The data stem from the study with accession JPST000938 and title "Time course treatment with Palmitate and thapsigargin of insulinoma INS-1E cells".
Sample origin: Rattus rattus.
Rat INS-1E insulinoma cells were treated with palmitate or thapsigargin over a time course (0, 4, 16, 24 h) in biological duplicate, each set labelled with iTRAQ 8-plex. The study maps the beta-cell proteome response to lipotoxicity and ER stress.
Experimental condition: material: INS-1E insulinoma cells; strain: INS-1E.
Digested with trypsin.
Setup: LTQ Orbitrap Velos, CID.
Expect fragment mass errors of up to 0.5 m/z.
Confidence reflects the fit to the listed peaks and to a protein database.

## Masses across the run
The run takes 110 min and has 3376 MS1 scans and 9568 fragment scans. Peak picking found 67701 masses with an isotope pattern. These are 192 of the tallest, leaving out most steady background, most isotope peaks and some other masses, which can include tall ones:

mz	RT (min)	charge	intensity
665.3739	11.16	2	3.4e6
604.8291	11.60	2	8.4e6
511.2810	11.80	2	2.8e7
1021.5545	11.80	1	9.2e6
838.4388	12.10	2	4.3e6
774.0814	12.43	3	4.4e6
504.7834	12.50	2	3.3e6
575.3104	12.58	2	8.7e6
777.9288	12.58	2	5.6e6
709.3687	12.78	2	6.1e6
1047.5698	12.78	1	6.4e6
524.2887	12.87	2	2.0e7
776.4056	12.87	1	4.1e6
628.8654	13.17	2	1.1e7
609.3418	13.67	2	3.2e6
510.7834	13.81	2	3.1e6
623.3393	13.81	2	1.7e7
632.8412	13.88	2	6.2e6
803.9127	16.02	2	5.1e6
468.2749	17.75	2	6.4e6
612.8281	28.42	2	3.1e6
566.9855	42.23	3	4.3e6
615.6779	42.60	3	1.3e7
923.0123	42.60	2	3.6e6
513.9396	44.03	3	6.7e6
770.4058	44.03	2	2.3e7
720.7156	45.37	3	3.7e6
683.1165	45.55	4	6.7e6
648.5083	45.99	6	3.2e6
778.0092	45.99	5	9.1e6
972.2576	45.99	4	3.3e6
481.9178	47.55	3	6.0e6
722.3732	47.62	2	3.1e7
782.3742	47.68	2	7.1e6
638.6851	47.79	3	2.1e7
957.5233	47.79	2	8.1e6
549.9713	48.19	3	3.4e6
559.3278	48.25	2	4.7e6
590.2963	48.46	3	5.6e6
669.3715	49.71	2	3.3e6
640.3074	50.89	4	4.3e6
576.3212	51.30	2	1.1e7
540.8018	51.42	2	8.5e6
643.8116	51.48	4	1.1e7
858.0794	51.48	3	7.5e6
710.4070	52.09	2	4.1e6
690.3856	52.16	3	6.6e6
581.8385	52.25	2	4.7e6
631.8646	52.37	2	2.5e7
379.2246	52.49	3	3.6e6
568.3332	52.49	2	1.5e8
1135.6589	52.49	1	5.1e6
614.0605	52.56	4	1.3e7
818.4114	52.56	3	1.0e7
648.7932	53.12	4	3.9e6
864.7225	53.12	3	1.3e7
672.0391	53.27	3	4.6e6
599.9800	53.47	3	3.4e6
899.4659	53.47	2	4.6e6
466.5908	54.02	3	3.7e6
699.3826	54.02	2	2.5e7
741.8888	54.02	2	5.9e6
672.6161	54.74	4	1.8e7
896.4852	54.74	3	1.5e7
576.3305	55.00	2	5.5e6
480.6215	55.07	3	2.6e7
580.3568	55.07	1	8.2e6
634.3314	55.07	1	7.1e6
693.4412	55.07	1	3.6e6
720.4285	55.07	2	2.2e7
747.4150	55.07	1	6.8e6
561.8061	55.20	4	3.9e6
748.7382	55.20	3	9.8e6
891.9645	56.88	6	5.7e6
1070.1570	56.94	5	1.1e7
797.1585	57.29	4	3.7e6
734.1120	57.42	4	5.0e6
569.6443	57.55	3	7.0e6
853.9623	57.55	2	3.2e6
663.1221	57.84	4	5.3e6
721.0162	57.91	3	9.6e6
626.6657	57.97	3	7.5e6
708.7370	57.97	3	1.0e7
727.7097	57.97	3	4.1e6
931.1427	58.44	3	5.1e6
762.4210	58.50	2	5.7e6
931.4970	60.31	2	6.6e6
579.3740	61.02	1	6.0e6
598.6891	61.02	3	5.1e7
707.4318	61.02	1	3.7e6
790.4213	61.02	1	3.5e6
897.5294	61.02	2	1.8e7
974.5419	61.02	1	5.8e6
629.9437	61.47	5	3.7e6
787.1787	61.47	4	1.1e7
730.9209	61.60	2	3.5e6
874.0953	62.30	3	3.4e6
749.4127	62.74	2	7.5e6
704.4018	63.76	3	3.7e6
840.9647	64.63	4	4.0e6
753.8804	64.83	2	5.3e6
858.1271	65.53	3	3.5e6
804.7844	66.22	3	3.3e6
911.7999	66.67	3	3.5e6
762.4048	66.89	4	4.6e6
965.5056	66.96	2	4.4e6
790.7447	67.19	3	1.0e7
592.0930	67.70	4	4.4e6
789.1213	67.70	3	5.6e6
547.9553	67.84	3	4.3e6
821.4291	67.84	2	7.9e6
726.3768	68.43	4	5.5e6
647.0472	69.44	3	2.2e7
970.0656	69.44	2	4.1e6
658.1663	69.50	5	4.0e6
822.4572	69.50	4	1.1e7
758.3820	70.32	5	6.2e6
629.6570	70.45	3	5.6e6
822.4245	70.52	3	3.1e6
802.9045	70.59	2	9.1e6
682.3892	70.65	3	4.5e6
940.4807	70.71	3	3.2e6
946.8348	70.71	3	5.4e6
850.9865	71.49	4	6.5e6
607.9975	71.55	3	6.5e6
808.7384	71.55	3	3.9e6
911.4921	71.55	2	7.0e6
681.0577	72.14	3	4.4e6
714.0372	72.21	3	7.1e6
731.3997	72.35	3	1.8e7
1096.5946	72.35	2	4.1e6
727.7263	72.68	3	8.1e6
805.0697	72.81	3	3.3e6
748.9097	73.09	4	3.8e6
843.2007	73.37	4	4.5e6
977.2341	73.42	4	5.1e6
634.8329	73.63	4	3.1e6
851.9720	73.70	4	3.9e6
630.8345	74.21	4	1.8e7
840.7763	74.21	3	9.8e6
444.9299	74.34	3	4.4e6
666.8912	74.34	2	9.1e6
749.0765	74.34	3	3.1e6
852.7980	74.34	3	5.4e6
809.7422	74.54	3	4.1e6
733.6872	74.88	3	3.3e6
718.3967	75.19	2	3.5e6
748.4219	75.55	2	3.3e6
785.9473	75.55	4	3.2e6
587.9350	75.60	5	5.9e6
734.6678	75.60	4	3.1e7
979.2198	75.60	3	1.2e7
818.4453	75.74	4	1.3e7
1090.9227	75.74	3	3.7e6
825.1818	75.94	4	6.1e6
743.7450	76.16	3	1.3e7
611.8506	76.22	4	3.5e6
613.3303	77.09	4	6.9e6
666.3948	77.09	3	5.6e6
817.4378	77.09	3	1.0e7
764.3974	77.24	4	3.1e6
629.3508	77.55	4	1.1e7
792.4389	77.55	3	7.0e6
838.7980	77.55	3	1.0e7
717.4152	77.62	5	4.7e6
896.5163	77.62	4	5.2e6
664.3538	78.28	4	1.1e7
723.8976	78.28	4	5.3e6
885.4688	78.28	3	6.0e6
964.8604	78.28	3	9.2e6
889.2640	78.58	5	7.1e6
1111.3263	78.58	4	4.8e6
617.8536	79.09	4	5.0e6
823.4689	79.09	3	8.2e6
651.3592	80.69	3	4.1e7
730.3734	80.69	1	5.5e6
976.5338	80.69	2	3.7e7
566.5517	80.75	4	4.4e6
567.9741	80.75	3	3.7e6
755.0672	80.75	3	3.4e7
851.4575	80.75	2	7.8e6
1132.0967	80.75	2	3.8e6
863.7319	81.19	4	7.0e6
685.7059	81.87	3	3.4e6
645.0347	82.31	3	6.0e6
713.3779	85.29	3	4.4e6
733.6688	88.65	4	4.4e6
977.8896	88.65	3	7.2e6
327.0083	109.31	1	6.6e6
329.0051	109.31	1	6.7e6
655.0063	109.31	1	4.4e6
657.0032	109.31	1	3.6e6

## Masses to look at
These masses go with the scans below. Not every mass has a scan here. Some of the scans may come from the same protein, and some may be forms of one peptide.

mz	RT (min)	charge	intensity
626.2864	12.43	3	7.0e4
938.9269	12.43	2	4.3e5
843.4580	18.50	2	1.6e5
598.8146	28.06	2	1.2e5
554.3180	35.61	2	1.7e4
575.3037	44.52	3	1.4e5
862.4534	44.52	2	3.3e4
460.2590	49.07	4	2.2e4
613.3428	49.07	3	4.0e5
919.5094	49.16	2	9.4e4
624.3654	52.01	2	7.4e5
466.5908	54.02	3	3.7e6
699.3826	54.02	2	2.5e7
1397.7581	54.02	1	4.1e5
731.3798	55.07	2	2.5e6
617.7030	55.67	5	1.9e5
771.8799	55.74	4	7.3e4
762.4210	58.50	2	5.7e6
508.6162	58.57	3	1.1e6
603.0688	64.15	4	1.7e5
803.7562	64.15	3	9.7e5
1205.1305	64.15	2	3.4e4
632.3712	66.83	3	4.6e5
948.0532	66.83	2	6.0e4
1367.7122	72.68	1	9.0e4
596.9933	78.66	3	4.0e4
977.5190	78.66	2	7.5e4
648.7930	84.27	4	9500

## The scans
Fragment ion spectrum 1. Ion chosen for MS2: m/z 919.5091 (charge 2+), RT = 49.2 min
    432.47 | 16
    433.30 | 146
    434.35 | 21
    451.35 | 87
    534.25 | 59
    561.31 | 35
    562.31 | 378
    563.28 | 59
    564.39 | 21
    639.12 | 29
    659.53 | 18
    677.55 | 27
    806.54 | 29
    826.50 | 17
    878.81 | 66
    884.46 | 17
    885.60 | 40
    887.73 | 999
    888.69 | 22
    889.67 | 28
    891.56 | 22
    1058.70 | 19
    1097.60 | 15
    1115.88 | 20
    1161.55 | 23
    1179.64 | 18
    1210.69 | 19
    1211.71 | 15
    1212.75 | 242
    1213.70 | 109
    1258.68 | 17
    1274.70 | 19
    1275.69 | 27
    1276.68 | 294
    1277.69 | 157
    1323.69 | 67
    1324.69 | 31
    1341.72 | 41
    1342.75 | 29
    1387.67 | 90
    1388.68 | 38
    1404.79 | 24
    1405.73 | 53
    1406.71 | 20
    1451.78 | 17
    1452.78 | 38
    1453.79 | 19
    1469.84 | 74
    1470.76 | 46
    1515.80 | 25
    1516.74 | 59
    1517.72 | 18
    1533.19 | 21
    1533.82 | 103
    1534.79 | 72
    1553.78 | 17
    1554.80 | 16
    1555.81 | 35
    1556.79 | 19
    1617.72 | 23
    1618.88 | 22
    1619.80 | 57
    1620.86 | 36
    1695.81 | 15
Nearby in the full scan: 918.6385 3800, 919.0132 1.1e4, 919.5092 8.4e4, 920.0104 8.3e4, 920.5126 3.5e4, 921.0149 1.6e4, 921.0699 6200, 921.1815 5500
Ranked matches:
1. (itraq8)-QEPPEM(ox)ELLK(itraq8): almost certain
Source protein: Trafficking protein particle complex subunit 8 (Trappc8, F1M9W9, Rattus norvegicus)
Ions assigned: b1 433.30; y1 451.35; a2 534.25; b2 562.31; b2 isotope 563.28; y2 564.39; y3 677.55; y4 806.54; b5 885.60; b7 1161.55; y8-H2O 1258.68; b8 1274.70; y8 1276.68; y8 isotope 1277.69; b9 1387.67; y9 1405.73; y9 isotope 1406.71

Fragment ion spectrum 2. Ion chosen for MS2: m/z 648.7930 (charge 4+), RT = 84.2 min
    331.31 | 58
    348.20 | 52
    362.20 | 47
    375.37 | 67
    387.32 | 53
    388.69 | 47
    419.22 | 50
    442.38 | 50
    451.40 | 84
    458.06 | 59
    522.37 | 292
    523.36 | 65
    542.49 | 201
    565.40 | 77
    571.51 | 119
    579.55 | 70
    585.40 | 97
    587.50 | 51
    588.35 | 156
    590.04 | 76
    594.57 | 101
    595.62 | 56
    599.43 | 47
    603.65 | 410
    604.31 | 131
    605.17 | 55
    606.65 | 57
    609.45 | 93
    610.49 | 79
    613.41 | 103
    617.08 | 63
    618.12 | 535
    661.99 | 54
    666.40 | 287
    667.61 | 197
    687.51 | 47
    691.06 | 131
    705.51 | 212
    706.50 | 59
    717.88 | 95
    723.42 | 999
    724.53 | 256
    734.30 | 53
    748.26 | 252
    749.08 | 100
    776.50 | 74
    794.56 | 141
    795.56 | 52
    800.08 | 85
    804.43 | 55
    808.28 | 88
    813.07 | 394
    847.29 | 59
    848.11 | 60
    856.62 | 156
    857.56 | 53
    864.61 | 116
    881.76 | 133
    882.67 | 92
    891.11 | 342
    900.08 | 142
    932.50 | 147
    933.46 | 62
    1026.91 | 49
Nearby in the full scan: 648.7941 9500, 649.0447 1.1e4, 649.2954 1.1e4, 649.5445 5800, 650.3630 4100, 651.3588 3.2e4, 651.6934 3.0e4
Ranked matches: no peptide assigned

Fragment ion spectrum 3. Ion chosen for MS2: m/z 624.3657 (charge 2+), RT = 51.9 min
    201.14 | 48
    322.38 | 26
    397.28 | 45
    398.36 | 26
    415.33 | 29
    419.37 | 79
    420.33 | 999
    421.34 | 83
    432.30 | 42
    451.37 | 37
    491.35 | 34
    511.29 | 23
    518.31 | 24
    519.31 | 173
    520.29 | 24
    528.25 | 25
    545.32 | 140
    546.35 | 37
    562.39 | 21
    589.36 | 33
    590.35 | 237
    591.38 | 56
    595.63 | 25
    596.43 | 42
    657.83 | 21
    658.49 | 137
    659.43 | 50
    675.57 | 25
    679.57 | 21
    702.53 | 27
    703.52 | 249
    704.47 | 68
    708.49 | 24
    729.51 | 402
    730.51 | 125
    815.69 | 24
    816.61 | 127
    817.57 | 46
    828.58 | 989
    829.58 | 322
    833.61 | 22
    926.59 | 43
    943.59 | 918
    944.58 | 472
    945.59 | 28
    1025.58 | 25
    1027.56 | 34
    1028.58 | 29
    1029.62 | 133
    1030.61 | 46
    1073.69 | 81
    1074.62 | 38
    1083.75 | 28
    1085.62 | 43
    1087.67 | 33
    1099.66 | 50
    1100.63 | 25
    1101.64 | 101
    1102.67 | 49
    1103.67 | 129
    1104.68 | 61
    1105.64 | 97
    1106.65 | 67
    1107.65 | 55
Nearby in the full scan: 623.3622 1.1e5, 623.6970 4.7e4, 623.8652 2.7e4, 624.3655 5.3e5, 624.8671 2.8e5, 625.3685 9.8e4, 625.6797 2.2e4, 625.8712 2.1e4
Ranked matches:
1. (itraq8)-DVALLQER: almost certain
Source protein: Melanoma-associated antigen D1 (Maged1, Q9ES73, Rattus norvegicus)
Ions assigned: b1 420.33; b1 isotope 421.34; y3 432.30; a2 491.35; b2 519.31; b2 isotope 520.29; y4 545.32; y4 isotope 546.35; a3 562.39; b3 590.35; b3 isotope 591.38; y5 658.49; y5 isotope 659.43; b4 703.52; b4 isotope 704.47; y6 729.51; y6 isotope 730.51; b5 816.61; b5 isotope 817.57; y7 828.58; y7 isotope 829.58; b6-H2O 926.59; b7 1073.69; b7 isotope 1074.62

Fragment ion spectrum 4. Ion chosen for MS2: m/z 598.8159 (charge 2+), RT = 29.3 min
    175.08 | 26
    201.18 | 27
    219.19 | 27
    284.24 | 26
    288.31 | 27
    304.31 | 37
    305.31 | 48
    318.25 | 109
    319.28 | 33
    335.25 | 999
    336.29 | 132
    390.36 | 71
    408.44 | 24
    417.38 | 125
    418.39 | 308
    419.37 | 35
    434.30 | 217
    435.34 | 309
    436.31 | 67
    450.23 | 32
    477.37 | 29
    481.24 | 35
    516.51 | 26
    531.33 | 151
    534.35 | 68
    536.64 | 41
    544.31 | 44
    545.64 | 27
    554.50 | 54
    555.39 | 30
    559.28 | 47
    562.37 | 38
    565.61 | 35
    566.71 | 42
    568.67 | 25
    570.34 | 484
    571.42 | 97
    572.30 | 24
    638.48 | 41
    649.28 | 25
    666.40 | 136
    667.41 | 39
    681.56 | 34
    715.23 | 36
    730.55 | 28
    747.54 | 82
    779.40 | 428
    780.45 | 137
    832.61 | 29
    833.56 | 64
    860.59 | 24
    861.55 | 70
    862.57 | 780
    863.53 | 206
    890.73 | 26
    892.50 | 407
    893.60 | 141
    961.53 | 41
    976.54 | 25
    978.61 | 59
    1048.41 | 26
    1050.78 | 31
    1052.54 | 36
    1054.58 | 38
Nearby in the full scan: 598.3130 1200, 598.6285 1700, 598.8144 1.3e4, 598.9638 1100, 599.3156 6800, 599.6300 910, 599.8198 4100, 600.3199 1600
Ranked matches:
1. (itraq8)-IISEDC(cam)R: more likely than not
Source protein: 7-methylguanosine phosphate-specific 5'-nucleotidase (Nt5c3b, Q6AYP7, Rattus norvegicus), if the peptide is right
Ions assigned: y1 175.08; y2-NH3 318.25; y2 335.25; b1 418.39; b1 isotope 419.37; y3 450.23; b2 531.33; y5-NH3 649.28; y5 666.40; y5 isotope 667.41; b4 747.54; y6 779.40; y6 isotope 780.45; b5 862.57; b5 isotope 863.53

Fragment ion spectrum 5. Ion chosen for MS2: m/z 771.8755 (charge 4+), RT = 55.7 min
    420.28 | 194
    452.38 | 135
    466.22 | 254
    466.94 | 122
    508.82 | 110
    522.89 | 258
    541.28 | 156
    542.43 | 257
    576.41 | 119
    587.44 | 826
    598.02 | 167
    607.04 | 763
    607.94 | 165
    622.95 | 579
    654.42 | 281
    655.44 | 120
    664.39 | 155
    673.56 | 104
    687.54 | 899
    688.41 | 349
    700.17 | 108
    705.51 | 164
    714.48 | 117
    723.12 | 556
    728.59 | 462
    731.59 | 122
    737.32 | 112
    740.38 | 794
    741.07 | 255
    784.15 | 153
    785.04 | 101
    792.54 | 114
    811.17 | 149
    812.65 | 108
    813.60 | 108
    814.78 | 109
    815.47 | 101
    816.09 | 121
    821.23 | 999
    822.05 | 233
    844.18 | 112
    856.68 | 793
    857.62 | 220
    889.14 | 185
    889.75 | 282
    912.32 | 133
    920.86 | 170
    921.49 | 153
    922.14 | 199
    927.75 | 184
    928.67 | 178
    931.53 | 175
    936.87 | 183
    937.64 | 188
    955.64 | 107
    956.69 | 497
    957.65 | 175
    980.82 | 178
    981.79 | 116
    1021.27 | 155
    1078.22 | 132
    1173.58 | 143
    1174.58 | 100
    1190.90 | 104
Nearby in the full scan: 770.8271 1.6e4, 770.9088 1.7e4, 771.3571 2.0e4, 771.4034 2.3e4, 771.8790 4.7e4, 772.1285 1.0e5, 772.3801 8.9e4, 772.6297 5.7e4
Ranked matches:
1. (itraq8)-DREPELEAEAGQGADEASRDIASAHR: almost certain
Source protein: Formin homology 2 domain containing 3 (Fhod3, F1LRX2, Rattus norvegicus)
Ions assigned: b1 420.28; b5^2+ 466.22; b6^2+ or y15-H2O^3+ 522.89; y5 541.28; b2 576.41; b7^2+ 587.44; y11^2+ 607.04; b8^2+ 622.95; y6 654.42; y6 isotope 655.44; b9^2+ 687.54; y13^2+ 700.17; b3 705.51; b10^2+ 723.12; y14^2+ 728.59; y15^2+ 792.54; b12^2+ 815.47; y16^2+ 821.23; b13^2+ 844.18; y17^2+ 856.68; y18^2+ 920.86; b5 931.53; b15^2+ 936.87; y19^2+ 956.69; y20^2+ 1021.27; b7 1173.58; b7 isotope 1174.58; y23^2+ 1190.90

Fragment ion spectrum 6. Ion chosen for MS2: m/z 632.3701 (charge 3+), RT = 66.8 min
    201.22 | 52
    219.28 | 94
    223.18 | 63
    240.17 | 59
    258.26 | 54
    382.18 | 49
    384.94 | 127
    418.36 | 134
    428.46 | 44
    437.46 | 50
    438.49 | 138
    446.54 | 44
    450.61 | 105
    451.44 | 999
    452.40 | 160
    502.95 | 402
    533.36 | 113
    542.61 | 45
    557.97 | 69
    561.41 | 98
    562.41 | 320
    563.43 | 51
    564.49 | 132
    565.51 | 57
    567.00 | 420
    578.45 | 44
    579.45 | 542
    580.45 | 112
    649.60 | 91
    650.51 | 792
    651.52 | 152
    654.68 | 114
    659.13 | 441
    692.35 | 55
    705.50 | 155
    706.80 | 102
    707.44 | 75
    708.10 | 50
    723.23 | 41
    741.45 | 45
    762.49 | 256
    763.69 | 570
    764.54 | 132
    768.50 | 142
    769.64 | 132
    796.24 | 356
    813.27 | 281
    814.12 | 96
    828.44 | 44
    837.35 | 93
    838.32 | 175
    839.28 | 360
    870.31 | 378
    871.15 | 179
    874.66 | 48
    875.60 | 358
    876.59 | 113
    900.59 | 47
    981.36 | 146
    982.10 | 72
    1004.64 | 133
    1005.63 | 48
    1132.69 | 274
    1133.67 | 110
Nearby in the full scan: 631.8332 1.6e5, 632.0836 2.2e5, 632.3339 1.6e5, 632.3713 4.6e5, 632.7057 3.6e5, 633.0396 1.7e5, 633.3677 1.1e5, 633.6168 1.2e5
Ranked matches:
1. (itraq8)-LDTAGLEQLAQK(itraq8): almost certain
Source protein: Alanine--tRNA ligase, mitochondrial (Aars2, D3ZX08, Rattus norvegicus)
Ions assigned: b1 418.36; b6^2+ 438.49; y5^2+ 446.54; y1 451.44; y1 isotope 452.40; b7^2+ 502.95; b2 533.36; b8-H2O^2+ 557.97; y2-H2O 561.41; y2-NH3 562.41; y2-NH3 isotope 563.43; b8^2+ 567.00; y2 579.45; y2 isotope 580.45; y3 650.51; y3 isotope 651.52; b10^2+ 659.13; b4 705.50; b11^2+ 723.23; b5 762.49; y4 763.69; y4 isotope 764.54; y5-NH3 874.66; b6 875.60; b6 isotope 876.59; b7 1004.64; b7 isotope 1005.63; b8 1132.69

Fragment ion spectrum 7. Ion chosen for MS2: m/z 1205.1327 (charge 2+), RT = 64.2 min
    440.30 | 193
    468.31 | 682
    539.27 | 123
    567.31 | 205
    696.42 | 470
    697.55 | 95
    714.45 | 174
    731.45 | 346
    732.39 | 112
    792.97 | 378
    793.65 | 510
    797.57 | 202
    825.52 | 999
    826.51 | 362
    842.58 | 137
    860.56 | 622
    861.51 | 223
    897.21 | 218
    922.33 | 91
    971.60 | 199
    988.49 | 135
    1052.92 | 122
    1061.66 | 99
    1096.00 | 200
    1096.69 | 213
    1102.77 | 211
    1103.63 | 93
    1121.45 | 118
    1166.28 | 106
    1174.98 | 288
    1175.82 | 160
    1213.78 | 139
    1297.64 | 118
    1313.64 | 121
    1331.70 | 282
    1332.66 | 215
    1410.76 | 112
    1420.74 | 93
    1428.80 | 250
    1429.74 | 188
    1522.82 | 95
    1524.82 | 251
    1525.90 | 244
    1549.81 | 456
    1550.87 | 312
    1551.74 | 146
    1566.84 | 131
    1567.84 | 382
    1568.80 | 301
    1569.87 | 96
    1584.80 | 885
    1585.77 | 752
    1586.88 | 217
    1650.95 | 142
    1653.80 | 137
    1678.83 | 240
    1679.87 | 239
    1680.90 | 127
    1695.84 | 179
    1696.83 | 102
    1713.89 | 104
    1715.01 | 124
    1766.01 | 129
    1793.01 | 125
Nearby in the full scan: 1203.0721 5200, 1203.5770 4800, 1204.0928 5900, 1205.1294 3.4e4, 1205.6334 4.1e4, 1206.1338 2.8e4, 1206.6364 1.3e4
Ranked matches:
1. (itraq8)-YVEEPRTQLEENISELR: almost certain
Source protein: MICOS complex subunit (Apoo, M0R7V3, Rattus norvegicus)
Ions assigned: a1 440.30; b1 468.31; a2 539.27; b2 567.31; b3 696.42; b3 isotope 697.55; y6-NH3 714.45; y6 731.45; y6 isotope 732.39; y13^2+ 792.97; b4 825.52; b4 isotope 826.51; y7 860.56; y7 isotope 861.51; b12^2+ 897.21; y16^2+ or y8-H2O 971.60; b6-NH3 or b15^2+ 1061.66; y11 1331.70; y11 isotope 1332.66; b9 1420.74; b10 1549.81; b10 isotope 1550.87; y13-H2O 1566.84; y13-NH3 1567.84; y13-NH3 isotope 1568.80; y13 1584.80; y13 isotope 1585.77; b11 1678.83; b11 isotope 1679.87; y14 1713.89; y14 isotope 1715.01; b12 1793.01

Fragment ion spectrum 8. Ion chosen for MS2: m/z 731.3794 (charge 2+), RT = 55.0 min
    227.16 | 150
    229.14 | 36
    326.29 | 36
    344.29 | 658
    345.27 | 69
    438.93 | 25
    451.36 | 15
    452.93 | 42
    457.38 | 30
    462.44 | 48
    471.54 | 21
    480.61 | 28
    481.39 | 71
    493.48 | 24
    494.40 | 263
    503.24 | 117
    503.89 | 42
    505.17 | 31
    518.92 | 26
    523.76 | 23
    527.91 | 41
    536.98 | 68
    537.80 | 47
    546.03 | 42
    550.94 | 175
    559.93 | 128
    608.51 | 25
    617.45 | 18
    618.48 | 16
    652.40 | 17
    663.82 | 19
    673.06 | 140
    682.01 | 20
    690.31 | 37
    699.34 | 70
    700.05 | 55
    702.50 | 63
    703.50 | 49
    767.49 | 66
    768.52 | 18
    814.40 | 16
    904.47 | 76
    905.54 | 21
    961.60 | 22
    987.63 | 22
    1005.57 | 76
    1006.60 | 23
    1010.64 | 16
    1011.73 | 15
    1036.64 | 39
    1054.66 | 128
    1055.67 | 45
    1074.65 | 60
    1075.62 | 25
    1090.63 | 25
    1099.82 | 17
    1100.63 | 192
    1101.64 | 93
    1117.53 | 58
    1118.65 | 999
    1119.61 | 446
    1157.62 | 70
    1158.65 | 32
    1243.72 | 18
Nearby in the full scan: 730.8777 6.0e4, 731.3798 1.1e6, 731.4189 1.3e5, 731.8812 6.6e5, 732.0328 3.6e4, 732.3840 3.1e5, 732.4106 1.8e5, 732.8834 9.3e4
Ranked matches:
1. (itraq8)-SLM(ox)DHTIPEV: almost certain
Source protein: Syntenin-1 (Sdcbp, Q9JI92, Rattus norvegicus)
Ions assigned: y2-H2O 229.14; y3-H2O 326.29; y3 344.29; y4 457.38; b6-H2O^2+ 494.40; b6^2+ 503.24; b7-H2O^2+ 550.94; b7^2+ 559.93; b3 652.40; b9^2+ 673.06; b4 767.49; b4 isotope 768.52; b5 904.47; b5 isotope 905.54; b6-H2O 987.63; b6 1005.57; b6 isotope 1006.60; a7 1090.63; b7-H2O 1100.63; b7-H2O isotope 1101.64; b7 1118.65; b7 isotope 1119.61

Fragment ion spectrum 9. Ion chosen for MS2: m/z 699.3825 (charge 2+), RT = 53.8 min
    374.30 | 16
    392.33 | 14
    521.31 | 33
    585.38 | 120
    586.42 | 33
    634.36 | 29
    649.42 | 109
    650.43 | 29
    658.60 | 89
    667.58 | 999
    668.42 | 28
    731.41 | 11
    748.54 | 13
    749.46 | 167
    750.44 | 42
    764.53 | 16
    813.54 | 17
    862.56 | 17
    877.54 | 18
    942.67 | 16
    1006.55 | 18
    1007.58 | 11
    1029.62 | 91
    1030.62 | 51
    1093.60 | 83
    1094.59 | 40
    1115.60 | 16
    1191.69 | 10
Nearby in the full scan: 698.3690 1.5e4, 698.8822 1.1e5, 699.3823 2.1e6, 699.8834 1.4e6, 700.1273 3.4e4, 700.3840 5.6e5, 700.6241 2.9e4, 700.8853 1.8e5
Ranked matches:
1. (itraq8)-SEIDLM(ox)TIR: almost certain
Source protein: Annexin A10 (Anxa10, A0ABK0L9T9, Rattus norvegicus)
Ions assigned: b1 392.33; b2 521.31; b3 634.36; y5 649.42; y5 isotope 650.43; b4-H2O 731.41; b4 749.46; b4 isotope 750.44; b5 862.56; b7-NH3 1093.60; b7-NH3 isotope 1094.59

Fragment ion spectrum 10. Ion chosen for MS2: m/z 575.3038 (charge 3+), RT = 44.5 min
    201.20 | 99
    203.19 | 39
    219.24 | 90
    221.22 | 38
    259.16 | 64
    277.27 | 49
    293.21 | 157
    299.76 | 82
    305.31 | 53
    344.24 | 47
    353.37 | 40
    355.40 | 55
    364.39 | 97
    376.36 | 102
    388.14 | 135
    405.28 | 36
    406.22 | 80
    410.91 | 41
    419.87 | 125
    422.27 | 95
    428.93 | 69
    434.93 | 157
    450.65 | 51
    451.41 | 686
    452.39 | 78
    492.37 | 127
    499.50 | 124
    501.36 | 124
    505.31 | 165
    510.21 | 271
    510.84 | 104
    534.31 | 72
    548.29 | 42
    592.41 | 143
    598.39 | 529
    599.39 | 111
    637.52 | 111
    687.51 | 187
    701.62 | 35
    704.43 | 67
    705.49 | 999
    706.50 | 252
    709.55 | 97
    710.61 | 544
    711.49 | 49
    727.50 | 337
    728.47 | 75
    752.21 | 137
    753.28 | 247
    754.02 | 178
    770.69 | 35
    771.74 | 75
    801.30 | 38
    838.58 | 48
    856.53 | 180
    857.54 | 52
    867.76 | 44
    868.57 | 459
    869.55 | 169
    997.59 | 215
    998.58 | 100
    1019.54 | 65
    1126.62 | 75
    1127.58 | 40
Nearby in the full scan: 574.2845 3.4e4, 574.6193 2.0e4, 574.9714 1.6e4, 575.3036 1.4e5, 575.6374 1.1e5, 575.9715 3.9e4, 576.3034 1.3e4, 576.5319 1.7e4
Ranked matches:
1. (itraq8)-AESIYEEM(ox)K(itraq8): almost certain
Source protein: Trafficking protein particle complex subunit 8 (Trappc8, F1M9W9, Rattus norvegicus)
Ions assigned: y2^2+ 299.76; b4-H2O^2+ 344.24; b4^2+ 353.37; y3^2+ 364.39; b1 376.36; y4-H2O^2+ 419.87; y4^2+ 428.93; b5^2+ 434.93; y1 451.41; y1 isotope 452.39; b6^2+ 499.50; y5-H2O^2+ 501.36; b2 505.31; y5^2+ 510.21; b3 592.41; y2 598.39; y2 isotope 599.39; b8^2+ 637.52; b4-H2O 687.51; b4 705.49; b4 isotope 706.50; y3-H2O 709.55; y3 727.50; y3 isotope 728.47; y4-H2O 838.58; y4 856.53; y4 isotope 857.54; b5 868.57; b5 isotope 869.55; b6 997.59; b6 isotope 998.58; y5 1019.54; b7 1126.62; b7 isotope 1127.58

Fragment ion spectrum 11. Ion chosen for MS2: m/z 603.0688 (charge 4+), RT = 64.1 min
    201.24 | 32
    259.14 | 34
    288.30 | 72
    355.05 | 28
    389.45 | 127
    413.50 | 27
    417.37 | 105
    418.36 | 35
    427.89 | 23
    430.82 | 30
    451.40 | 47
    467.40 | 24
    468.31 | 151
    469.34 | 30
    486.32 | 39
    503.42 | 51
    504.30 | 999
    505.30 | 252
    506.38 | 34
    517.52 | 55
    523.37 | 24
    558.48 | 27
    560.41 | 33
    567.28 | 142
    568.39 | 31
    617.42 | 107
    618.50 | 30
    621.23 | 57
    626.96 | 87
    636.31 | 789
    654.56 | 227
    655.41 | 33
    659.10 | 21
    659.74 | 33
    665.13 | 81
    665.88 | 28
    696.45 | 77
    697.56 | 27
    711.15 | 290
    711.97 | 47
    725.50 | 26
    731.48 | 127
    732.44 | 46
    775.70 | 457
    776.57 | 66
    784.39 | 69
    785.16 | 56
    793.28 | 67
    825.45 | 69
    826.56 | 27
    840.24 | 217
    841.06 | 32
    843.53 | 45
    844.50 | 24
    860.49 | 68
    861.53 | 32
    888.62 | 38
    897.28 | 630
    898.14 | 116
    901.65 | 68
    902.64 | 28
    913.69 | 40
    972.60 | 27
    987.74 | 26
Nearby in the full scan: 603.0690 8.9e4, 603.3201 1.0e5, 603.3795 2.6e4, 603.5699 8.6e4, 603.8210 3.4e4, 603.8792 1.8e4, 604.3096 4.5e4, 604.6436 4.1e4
The same neutral mass as scan 7, at another charge and at about the same time. Shared peaks include that scan's b1, b2, b3, b4, b12^2+, y6 and y7.
Ranked matches:
1. (itraq8)-YVEEPRTQLEENISELR: almost certain
Source protein: MICOS complex subunit (Apoo, M0R7V3, Rattus norvegicus)
Ions assigned: y2 288.30; y3 417.37; y3 isotope 418.36; b1 468.31; b1 isotope 469.34; y4 504.30; y4 isotope 505.30; b2 567.28; b2 isotope 568.39; y5 617.42; y5 isotope 618.50; b8^2+ 654.56; b3 696.45; b3 isotope 697.56; b9^2+ 711.15; y6 731.48; y6 isotope 732.44; b10^2+ 775.70; b4 825.45; b4 isotope 826.56; b11^2+ 840.24; y7 860.49; y7 isotope 861.53; b12^2+ 897.28

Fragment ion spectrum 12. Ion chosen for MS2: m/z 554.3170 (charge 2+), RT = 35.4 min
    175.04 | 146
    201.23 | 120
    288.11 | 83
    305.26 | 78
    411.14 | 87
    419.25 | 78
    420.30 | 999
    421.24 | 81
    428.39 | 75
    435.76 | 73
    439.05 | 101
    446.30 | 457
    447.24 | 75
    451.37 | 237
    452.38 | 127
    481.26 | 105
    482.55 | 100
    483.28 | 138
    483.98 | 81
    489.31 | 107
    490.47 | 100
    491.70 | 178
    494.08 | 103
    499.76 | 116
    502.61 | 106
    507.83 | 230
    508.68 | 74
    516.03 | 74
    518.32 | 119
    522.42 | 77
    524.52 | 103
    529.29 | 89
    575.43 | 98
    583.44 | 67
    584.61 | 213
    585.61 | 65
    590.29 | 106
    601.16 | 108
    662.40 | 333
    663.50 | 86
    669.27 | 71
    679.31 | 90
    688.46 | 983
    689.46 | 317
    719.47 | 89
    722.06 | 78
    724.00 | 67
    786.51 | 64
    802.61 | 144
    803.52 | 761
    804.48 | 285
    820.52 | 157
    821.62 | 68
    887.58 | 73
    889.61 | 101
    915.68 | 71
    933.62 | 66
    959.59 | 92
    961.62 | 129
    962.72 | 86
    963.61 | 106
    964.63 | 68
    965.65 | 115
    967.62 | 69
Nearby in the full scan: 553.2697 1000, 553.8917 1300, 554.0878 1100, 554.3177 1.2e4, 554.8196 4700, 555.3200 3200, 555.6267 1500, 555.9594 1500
Ranked matches:
1. (itraq8)-DLEGTIR: almost certain
Source protein: Protein Niban 1 (Niban1, Q9ESN0, Rattus norvegicus)
Ions assigned: y1 175.04; y2 or y5^2+ 288.11; b1 420.30; b1 isotope 421.24; y4-H2O 428.39; y4 446.30; y4 isotope 447.24; y5 575.43; b3 662.40; b3 isotope 663.50; y6 688.46; y6 isotope 689.46; b4 719.47; b5 820.52; b5 isotope 821.62; b6-H2O 915.68; b6 933.62

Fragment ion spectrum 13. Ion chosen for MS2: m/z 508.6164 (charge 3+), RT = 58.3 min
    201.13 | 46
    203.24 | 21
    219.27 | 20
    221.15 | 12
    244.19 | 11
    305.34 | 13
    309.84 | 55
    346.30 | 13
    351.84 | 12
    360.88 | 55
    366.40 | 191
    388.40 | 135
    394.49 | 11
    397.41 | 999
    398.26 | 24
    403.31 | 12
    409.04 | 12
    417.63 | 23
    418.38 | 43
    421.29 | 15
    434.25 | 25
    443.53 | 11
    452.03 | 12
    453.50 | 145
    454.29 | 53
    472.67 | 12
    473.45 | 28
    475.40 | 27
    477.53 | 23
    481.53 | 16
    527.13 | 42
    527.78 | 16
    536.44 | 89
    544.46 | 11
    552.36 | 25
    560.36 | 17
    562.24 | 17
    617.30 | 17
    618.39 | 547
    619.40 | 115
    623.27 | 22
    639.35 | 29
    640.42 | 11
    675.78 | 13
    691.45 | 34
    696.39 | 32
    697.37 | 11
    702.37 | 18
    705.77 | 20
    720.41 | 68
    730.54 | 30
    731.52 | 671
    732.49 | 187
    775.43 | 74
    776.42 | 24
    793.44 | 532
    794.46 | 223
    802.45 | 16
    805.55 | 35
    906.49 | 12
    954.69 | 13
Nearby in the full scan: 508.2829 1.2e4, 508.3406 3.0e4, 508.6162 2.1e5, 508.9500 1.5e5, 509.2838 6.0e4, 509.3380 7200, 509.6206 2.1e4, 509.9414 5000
Ranked matches:
1. (itraq8)-EAIIPGSVYDR: almost certain
Source protein: Regulator of nonsense transcripts 1 (Upf1, A0A0U1RS25, Rattus norvegicus)
Ions assigned: b4^2+ 366.40; y7-H2O^2+ 388.40; y7^2+ 397.41; y8^2+ or y3 453.50; b8^2+ 536.44; y4 552.36; b3 618.39; b3 isotope 619.40; y5 639.35; y5 isotope 640.42; y6 696.39; y6 isotope 697.37; b4 731.52; b4 isotope 732.49; y7-H2O 775.43; y7 793.44; y7 isotope 794.46; y8 906.49

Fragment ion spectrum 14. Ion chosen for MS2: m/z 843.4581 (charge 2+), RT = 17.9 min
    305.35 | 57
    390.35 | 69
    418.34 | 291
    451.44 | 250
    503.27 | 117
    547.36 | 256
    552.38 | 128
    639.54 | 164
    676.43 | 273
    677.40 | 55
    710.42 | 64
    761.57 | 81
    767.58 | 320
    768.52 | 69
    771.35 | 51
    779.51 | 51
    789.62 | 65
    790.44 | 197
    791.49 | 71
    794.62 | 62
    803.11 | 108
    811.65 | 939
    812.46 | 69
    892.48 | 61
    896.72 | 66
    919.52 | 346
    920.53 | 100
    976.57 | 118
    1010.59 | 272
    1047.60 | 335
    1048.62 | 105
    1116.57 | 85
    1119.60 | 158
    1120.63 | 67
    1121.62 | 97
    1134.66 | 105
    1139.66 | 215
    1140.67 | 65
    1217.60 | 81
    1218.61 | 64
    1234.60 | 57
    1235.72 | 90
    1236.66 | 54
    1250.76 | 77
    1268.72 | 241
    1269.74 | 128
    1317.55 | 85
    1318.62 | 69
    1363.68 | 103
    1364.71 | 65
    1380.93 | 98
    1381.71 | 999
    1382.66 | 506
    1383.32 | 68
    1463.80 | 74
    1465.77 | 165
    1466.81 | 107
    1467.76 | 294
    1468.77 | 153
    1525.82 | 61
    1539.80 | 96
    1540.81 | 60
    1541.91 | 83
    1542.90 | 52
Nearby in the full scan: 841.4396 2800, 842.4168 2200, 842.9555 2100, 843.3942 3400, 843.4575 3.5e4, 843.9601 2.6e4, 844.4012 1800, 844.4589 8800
Ranked matches:
1. (itraq8)-LEENEGASTK(itraq8): almost certain
Source protein: SUMO-activating enzyme subunit 2 (Uba2, B1WC32, Rattus norvegicus)
Ions assigned: a1 390.35; b1 418.34; y1 451.44; b2 547.36; y2 552.38; y3 639.54; b3 676.43; b3 isotope 677.40; y4 710.42; y5 767.58; y5 isotope 768.52; b4 790.44; b4 isotope 791.49; b5 919.52; b5 isotope 920.53; b6 976.57; y7 1010.59; b7 1047.60; b7 isotope 1048.62; b8-H2O 1116.57; y8-H2O 1121.62; b8 1134.66; y8 1139.66; y8 isotope 1140.67; b9-H2O 1217.60; b9 1235.72; b9 isotope 1236.66; y9-H2O 1250.76; y9 1268.72; y9 isotope 1269.74

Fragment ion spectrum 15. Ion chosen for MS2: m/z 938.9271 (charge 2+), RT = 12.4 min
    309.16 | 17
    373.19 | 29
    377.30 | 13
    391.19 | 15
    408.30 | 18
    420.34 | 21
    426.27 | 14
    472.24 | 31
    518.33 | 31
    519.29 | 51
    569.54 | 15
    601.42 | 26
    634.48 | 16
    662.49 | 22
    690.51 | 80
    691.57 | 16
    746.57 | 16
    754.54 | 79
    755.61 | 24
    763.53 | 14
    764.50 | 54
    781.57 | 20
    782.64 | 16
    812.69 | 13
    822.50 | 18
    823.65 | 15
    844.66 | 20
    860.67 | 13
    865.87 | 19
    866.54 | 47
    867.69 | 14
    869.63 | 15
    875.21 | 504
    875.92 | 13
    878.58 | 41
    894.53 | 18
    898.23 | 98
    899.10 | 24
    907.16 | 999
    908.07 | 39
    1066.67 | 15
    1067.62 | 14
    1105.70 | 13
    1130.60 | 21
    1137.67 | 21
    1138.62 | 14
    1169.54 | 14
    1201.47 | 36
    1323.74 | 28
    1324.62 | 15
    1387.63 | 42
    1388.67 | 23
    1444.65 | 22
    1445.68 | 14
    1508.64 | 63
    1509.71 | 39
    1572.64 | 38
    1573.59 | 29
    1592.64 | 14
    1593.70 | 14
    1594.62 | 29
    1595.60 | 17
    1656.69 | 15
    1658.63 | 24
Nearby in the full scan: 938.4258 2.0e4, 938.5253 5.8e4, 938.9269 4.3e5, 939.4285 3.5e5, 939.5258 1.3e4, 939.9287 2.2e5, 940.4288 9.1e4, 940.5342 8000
Ranked matches:
1. (ac)-M(ox)NSVGEAC(cam)TDM(ox)K(itraq8)R: almost certain
Source protein: RCG21156 (Triap1, A6J1U8, Rattus norvegicus)
Ions assigned: b3-H2O 373.19; b4-H2O 472.24; a5 519.29; y7^2+ 601.42; y3 754.54; y3 isotope 755.61; b8 907.16; b8 isotope 908.07; y6 1130.60; y7 1201.47; y9 1387.63; y9 isotope 1388.67

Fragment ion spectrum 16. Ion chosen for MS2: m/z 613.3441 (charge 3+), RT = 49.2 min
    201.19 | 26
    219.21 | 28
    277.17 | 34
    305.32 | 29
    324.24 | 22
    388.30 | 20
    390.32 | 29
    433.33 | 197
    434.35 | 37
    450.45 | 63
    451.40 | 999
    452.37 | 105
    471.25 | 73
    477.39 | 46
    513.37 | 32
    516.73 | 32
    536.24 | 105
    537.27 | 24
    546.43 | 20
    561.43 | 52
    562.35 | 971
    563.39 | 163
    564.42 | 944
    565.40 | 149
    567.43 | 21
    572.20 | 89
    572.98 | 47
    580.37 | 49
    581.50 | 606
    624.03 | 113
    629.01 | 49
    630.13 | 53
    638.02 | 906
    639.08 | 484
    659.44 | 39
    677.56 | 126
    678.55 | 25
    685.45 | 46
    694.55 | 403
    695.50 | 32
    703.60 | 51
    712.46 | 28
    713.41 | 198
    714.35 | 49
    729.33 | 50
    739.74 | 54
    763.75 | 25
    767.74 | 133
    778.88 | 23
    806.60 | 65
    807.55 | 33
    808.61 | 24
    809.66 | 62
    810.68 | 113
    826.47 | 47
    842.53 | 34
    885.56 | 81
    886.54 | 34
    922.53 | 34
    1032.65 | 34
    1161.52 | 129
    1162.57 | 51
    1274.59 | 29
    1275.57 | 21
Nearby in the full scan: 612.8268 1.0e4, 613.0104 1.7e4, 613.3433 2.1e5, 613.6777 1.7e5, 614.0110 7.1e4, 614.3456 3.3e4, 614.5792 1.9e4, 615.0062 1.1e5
Same neutral mass as scan 1, in a different charge state and at about the same time. The peaks in common include that scan's b2, b5, b7, b8, y1, y2, y3 and y4.
Ranked matches:
1. (itraq8)-QEPPEM(ox)ELLK(itraq8): almost certain
Source protein: Trafficking protein particle complex subunit 8 (Trappc8, F1M9W9, Rattus norvegicus)
Ions assigned: b1 433.33; y1 451.40; y1 isotope 452.37; y5^2+ 477.39; y2-H2O 546.43; b2 562.35; b2 isotope 563.39; y2 564.42; y2 isotope 565.40; b7-H2O^2+ 572.20; b7^2+ 581.50; b8-H2O^2+ 629.01; b8^2+ 638.02; b3 659.44; y3 677.56; y3 isotope 678.55; b9-H2O^2+ 685.45; b9^2+ 694.55; y9^2+ 703.60; y4 806.60; y4 isotope 807.55; b5 885.56; b5 isotope 886.54; b6 1032.65; b7 1161.52; b7 isotope 1162.57; b8 1274.59; b8 isotope 1275.57

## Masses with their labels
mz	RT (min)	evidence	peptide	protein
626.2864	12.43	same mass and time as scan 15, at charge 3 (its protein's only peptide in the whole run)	(ac)-M(ox)NSVGEAC(cam)TDM(ox)K(itraq8)R	Triap1 (rests on one peptide)
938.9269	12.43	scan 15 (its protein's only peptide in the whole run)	(ac)-M(ox)NSVGEAC(cam)TDM(ox)K(itraq8)R	Triap1 (rests on one peptide)
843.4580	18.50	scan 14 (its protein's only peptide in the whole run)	(itraq8)-LEENEGASTK(itraq8)	Uba2 (rests on one peptide)
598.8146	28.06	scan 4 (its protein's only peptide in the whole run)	(itraq8)-IISEDC(cam)R (uncertain)	Nt5c3b, if the peptide is right (rests on one peptide)
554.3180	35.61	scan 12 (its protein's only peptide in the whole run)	(itraq8)-DLEGTIR	Niban1 (rests on one peptide)
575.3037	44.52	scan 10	(itraq8)-AESIYEEM(ox)K(itraq8)	Trappc8
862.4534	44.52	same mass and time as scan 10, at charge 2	(itraq8)-AESIYEEM(ox)K(itraq8)	Trappc8
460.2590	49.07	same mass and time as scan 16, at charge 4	(itraq8)-QEPPEM(ox)ELLK(itraq8)	Trappc8
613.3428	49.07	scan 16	(itraq8)-QEPPEM(ox)ELLK(itraq8)	Trappc8
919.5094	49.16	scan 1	(itraq8)-QEPPEM(ox)ELLK(itraq8)	Trappc8
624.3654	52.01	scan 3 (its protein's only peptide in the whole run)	(itraq8)-DVALLQER	Maged1 (rests on one peptide)
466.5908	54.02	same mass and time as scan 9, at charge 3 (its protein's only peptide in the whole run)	(itraq8)-SEIDLM(ox)TIR	Anxa10 (rests on one peptide)
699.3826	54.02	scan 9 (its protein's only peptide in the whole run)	(itraq8)-SEIDLM(ox)TIR	Anxa10 (rests on one peptide)
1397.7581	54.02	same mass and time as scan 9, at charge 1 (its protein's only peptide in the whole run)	(itraq8)-SEIDLM(ox)TIR	Anxa10 (rests on one peptide)
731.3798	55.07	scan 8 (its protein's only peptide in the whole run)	(itraq8)-SLM(ox)DHTIPEV	Sdcbp (rests on one peptide)
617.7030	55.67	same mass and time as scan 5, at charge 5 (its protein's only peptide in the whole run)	(itraq8)-DREPELEAEAGQGADEASRDIASAHR	Fhod3 (rests on one peptide)
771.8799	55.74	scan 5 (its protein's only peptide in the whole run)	(itraq8)-DREPELEAEAGQGADEASRDIASAHR	Fhod3 (rests on one peptide)
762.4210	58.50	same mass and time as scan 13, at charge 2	(itraq8)-EAIIPGSVYDR	Upf1
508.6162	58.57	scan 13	(itraq8)-EAIIPGSVYDR	Upf1
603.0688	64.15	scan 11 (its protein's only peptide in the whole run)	(itraq8)-YVEEPRTQLEENISELR	Apoo (rests on one peptide)
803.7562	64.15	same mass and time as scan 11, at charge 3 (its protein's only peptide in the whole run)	(itraq8)-YVEEPRTQLEENISELR	Apoo (rests on one peptide)
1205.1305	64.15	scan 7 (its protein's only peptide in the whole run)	(itraq8)-YVEEPRTQLEENISELR	Apoo (rests on one peptide)
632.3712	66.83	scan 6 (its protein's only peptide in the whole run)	(itraq8)-LDTAGLEQLAQK(itraq8)	Aars2 (rests on one peptide)
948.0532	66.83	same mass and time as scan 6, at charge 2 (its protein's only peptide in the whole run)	(itraq8)-LDTAGLEQLAQK(itraq8)	Aars2 (rests on one peptide)
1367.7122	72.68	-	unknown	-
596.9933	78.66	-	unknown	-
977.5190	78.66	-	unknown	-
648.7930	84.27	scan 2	unknown	-

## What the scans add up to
- Scans 1, 10 and 16: 2 peptides of Trafficking protein particle complex subunit 8 (Trappc8, F1M9W9, Rattus norvegicus). These scans cover residues 207-215 and 1284-1293 of its 1440 residues.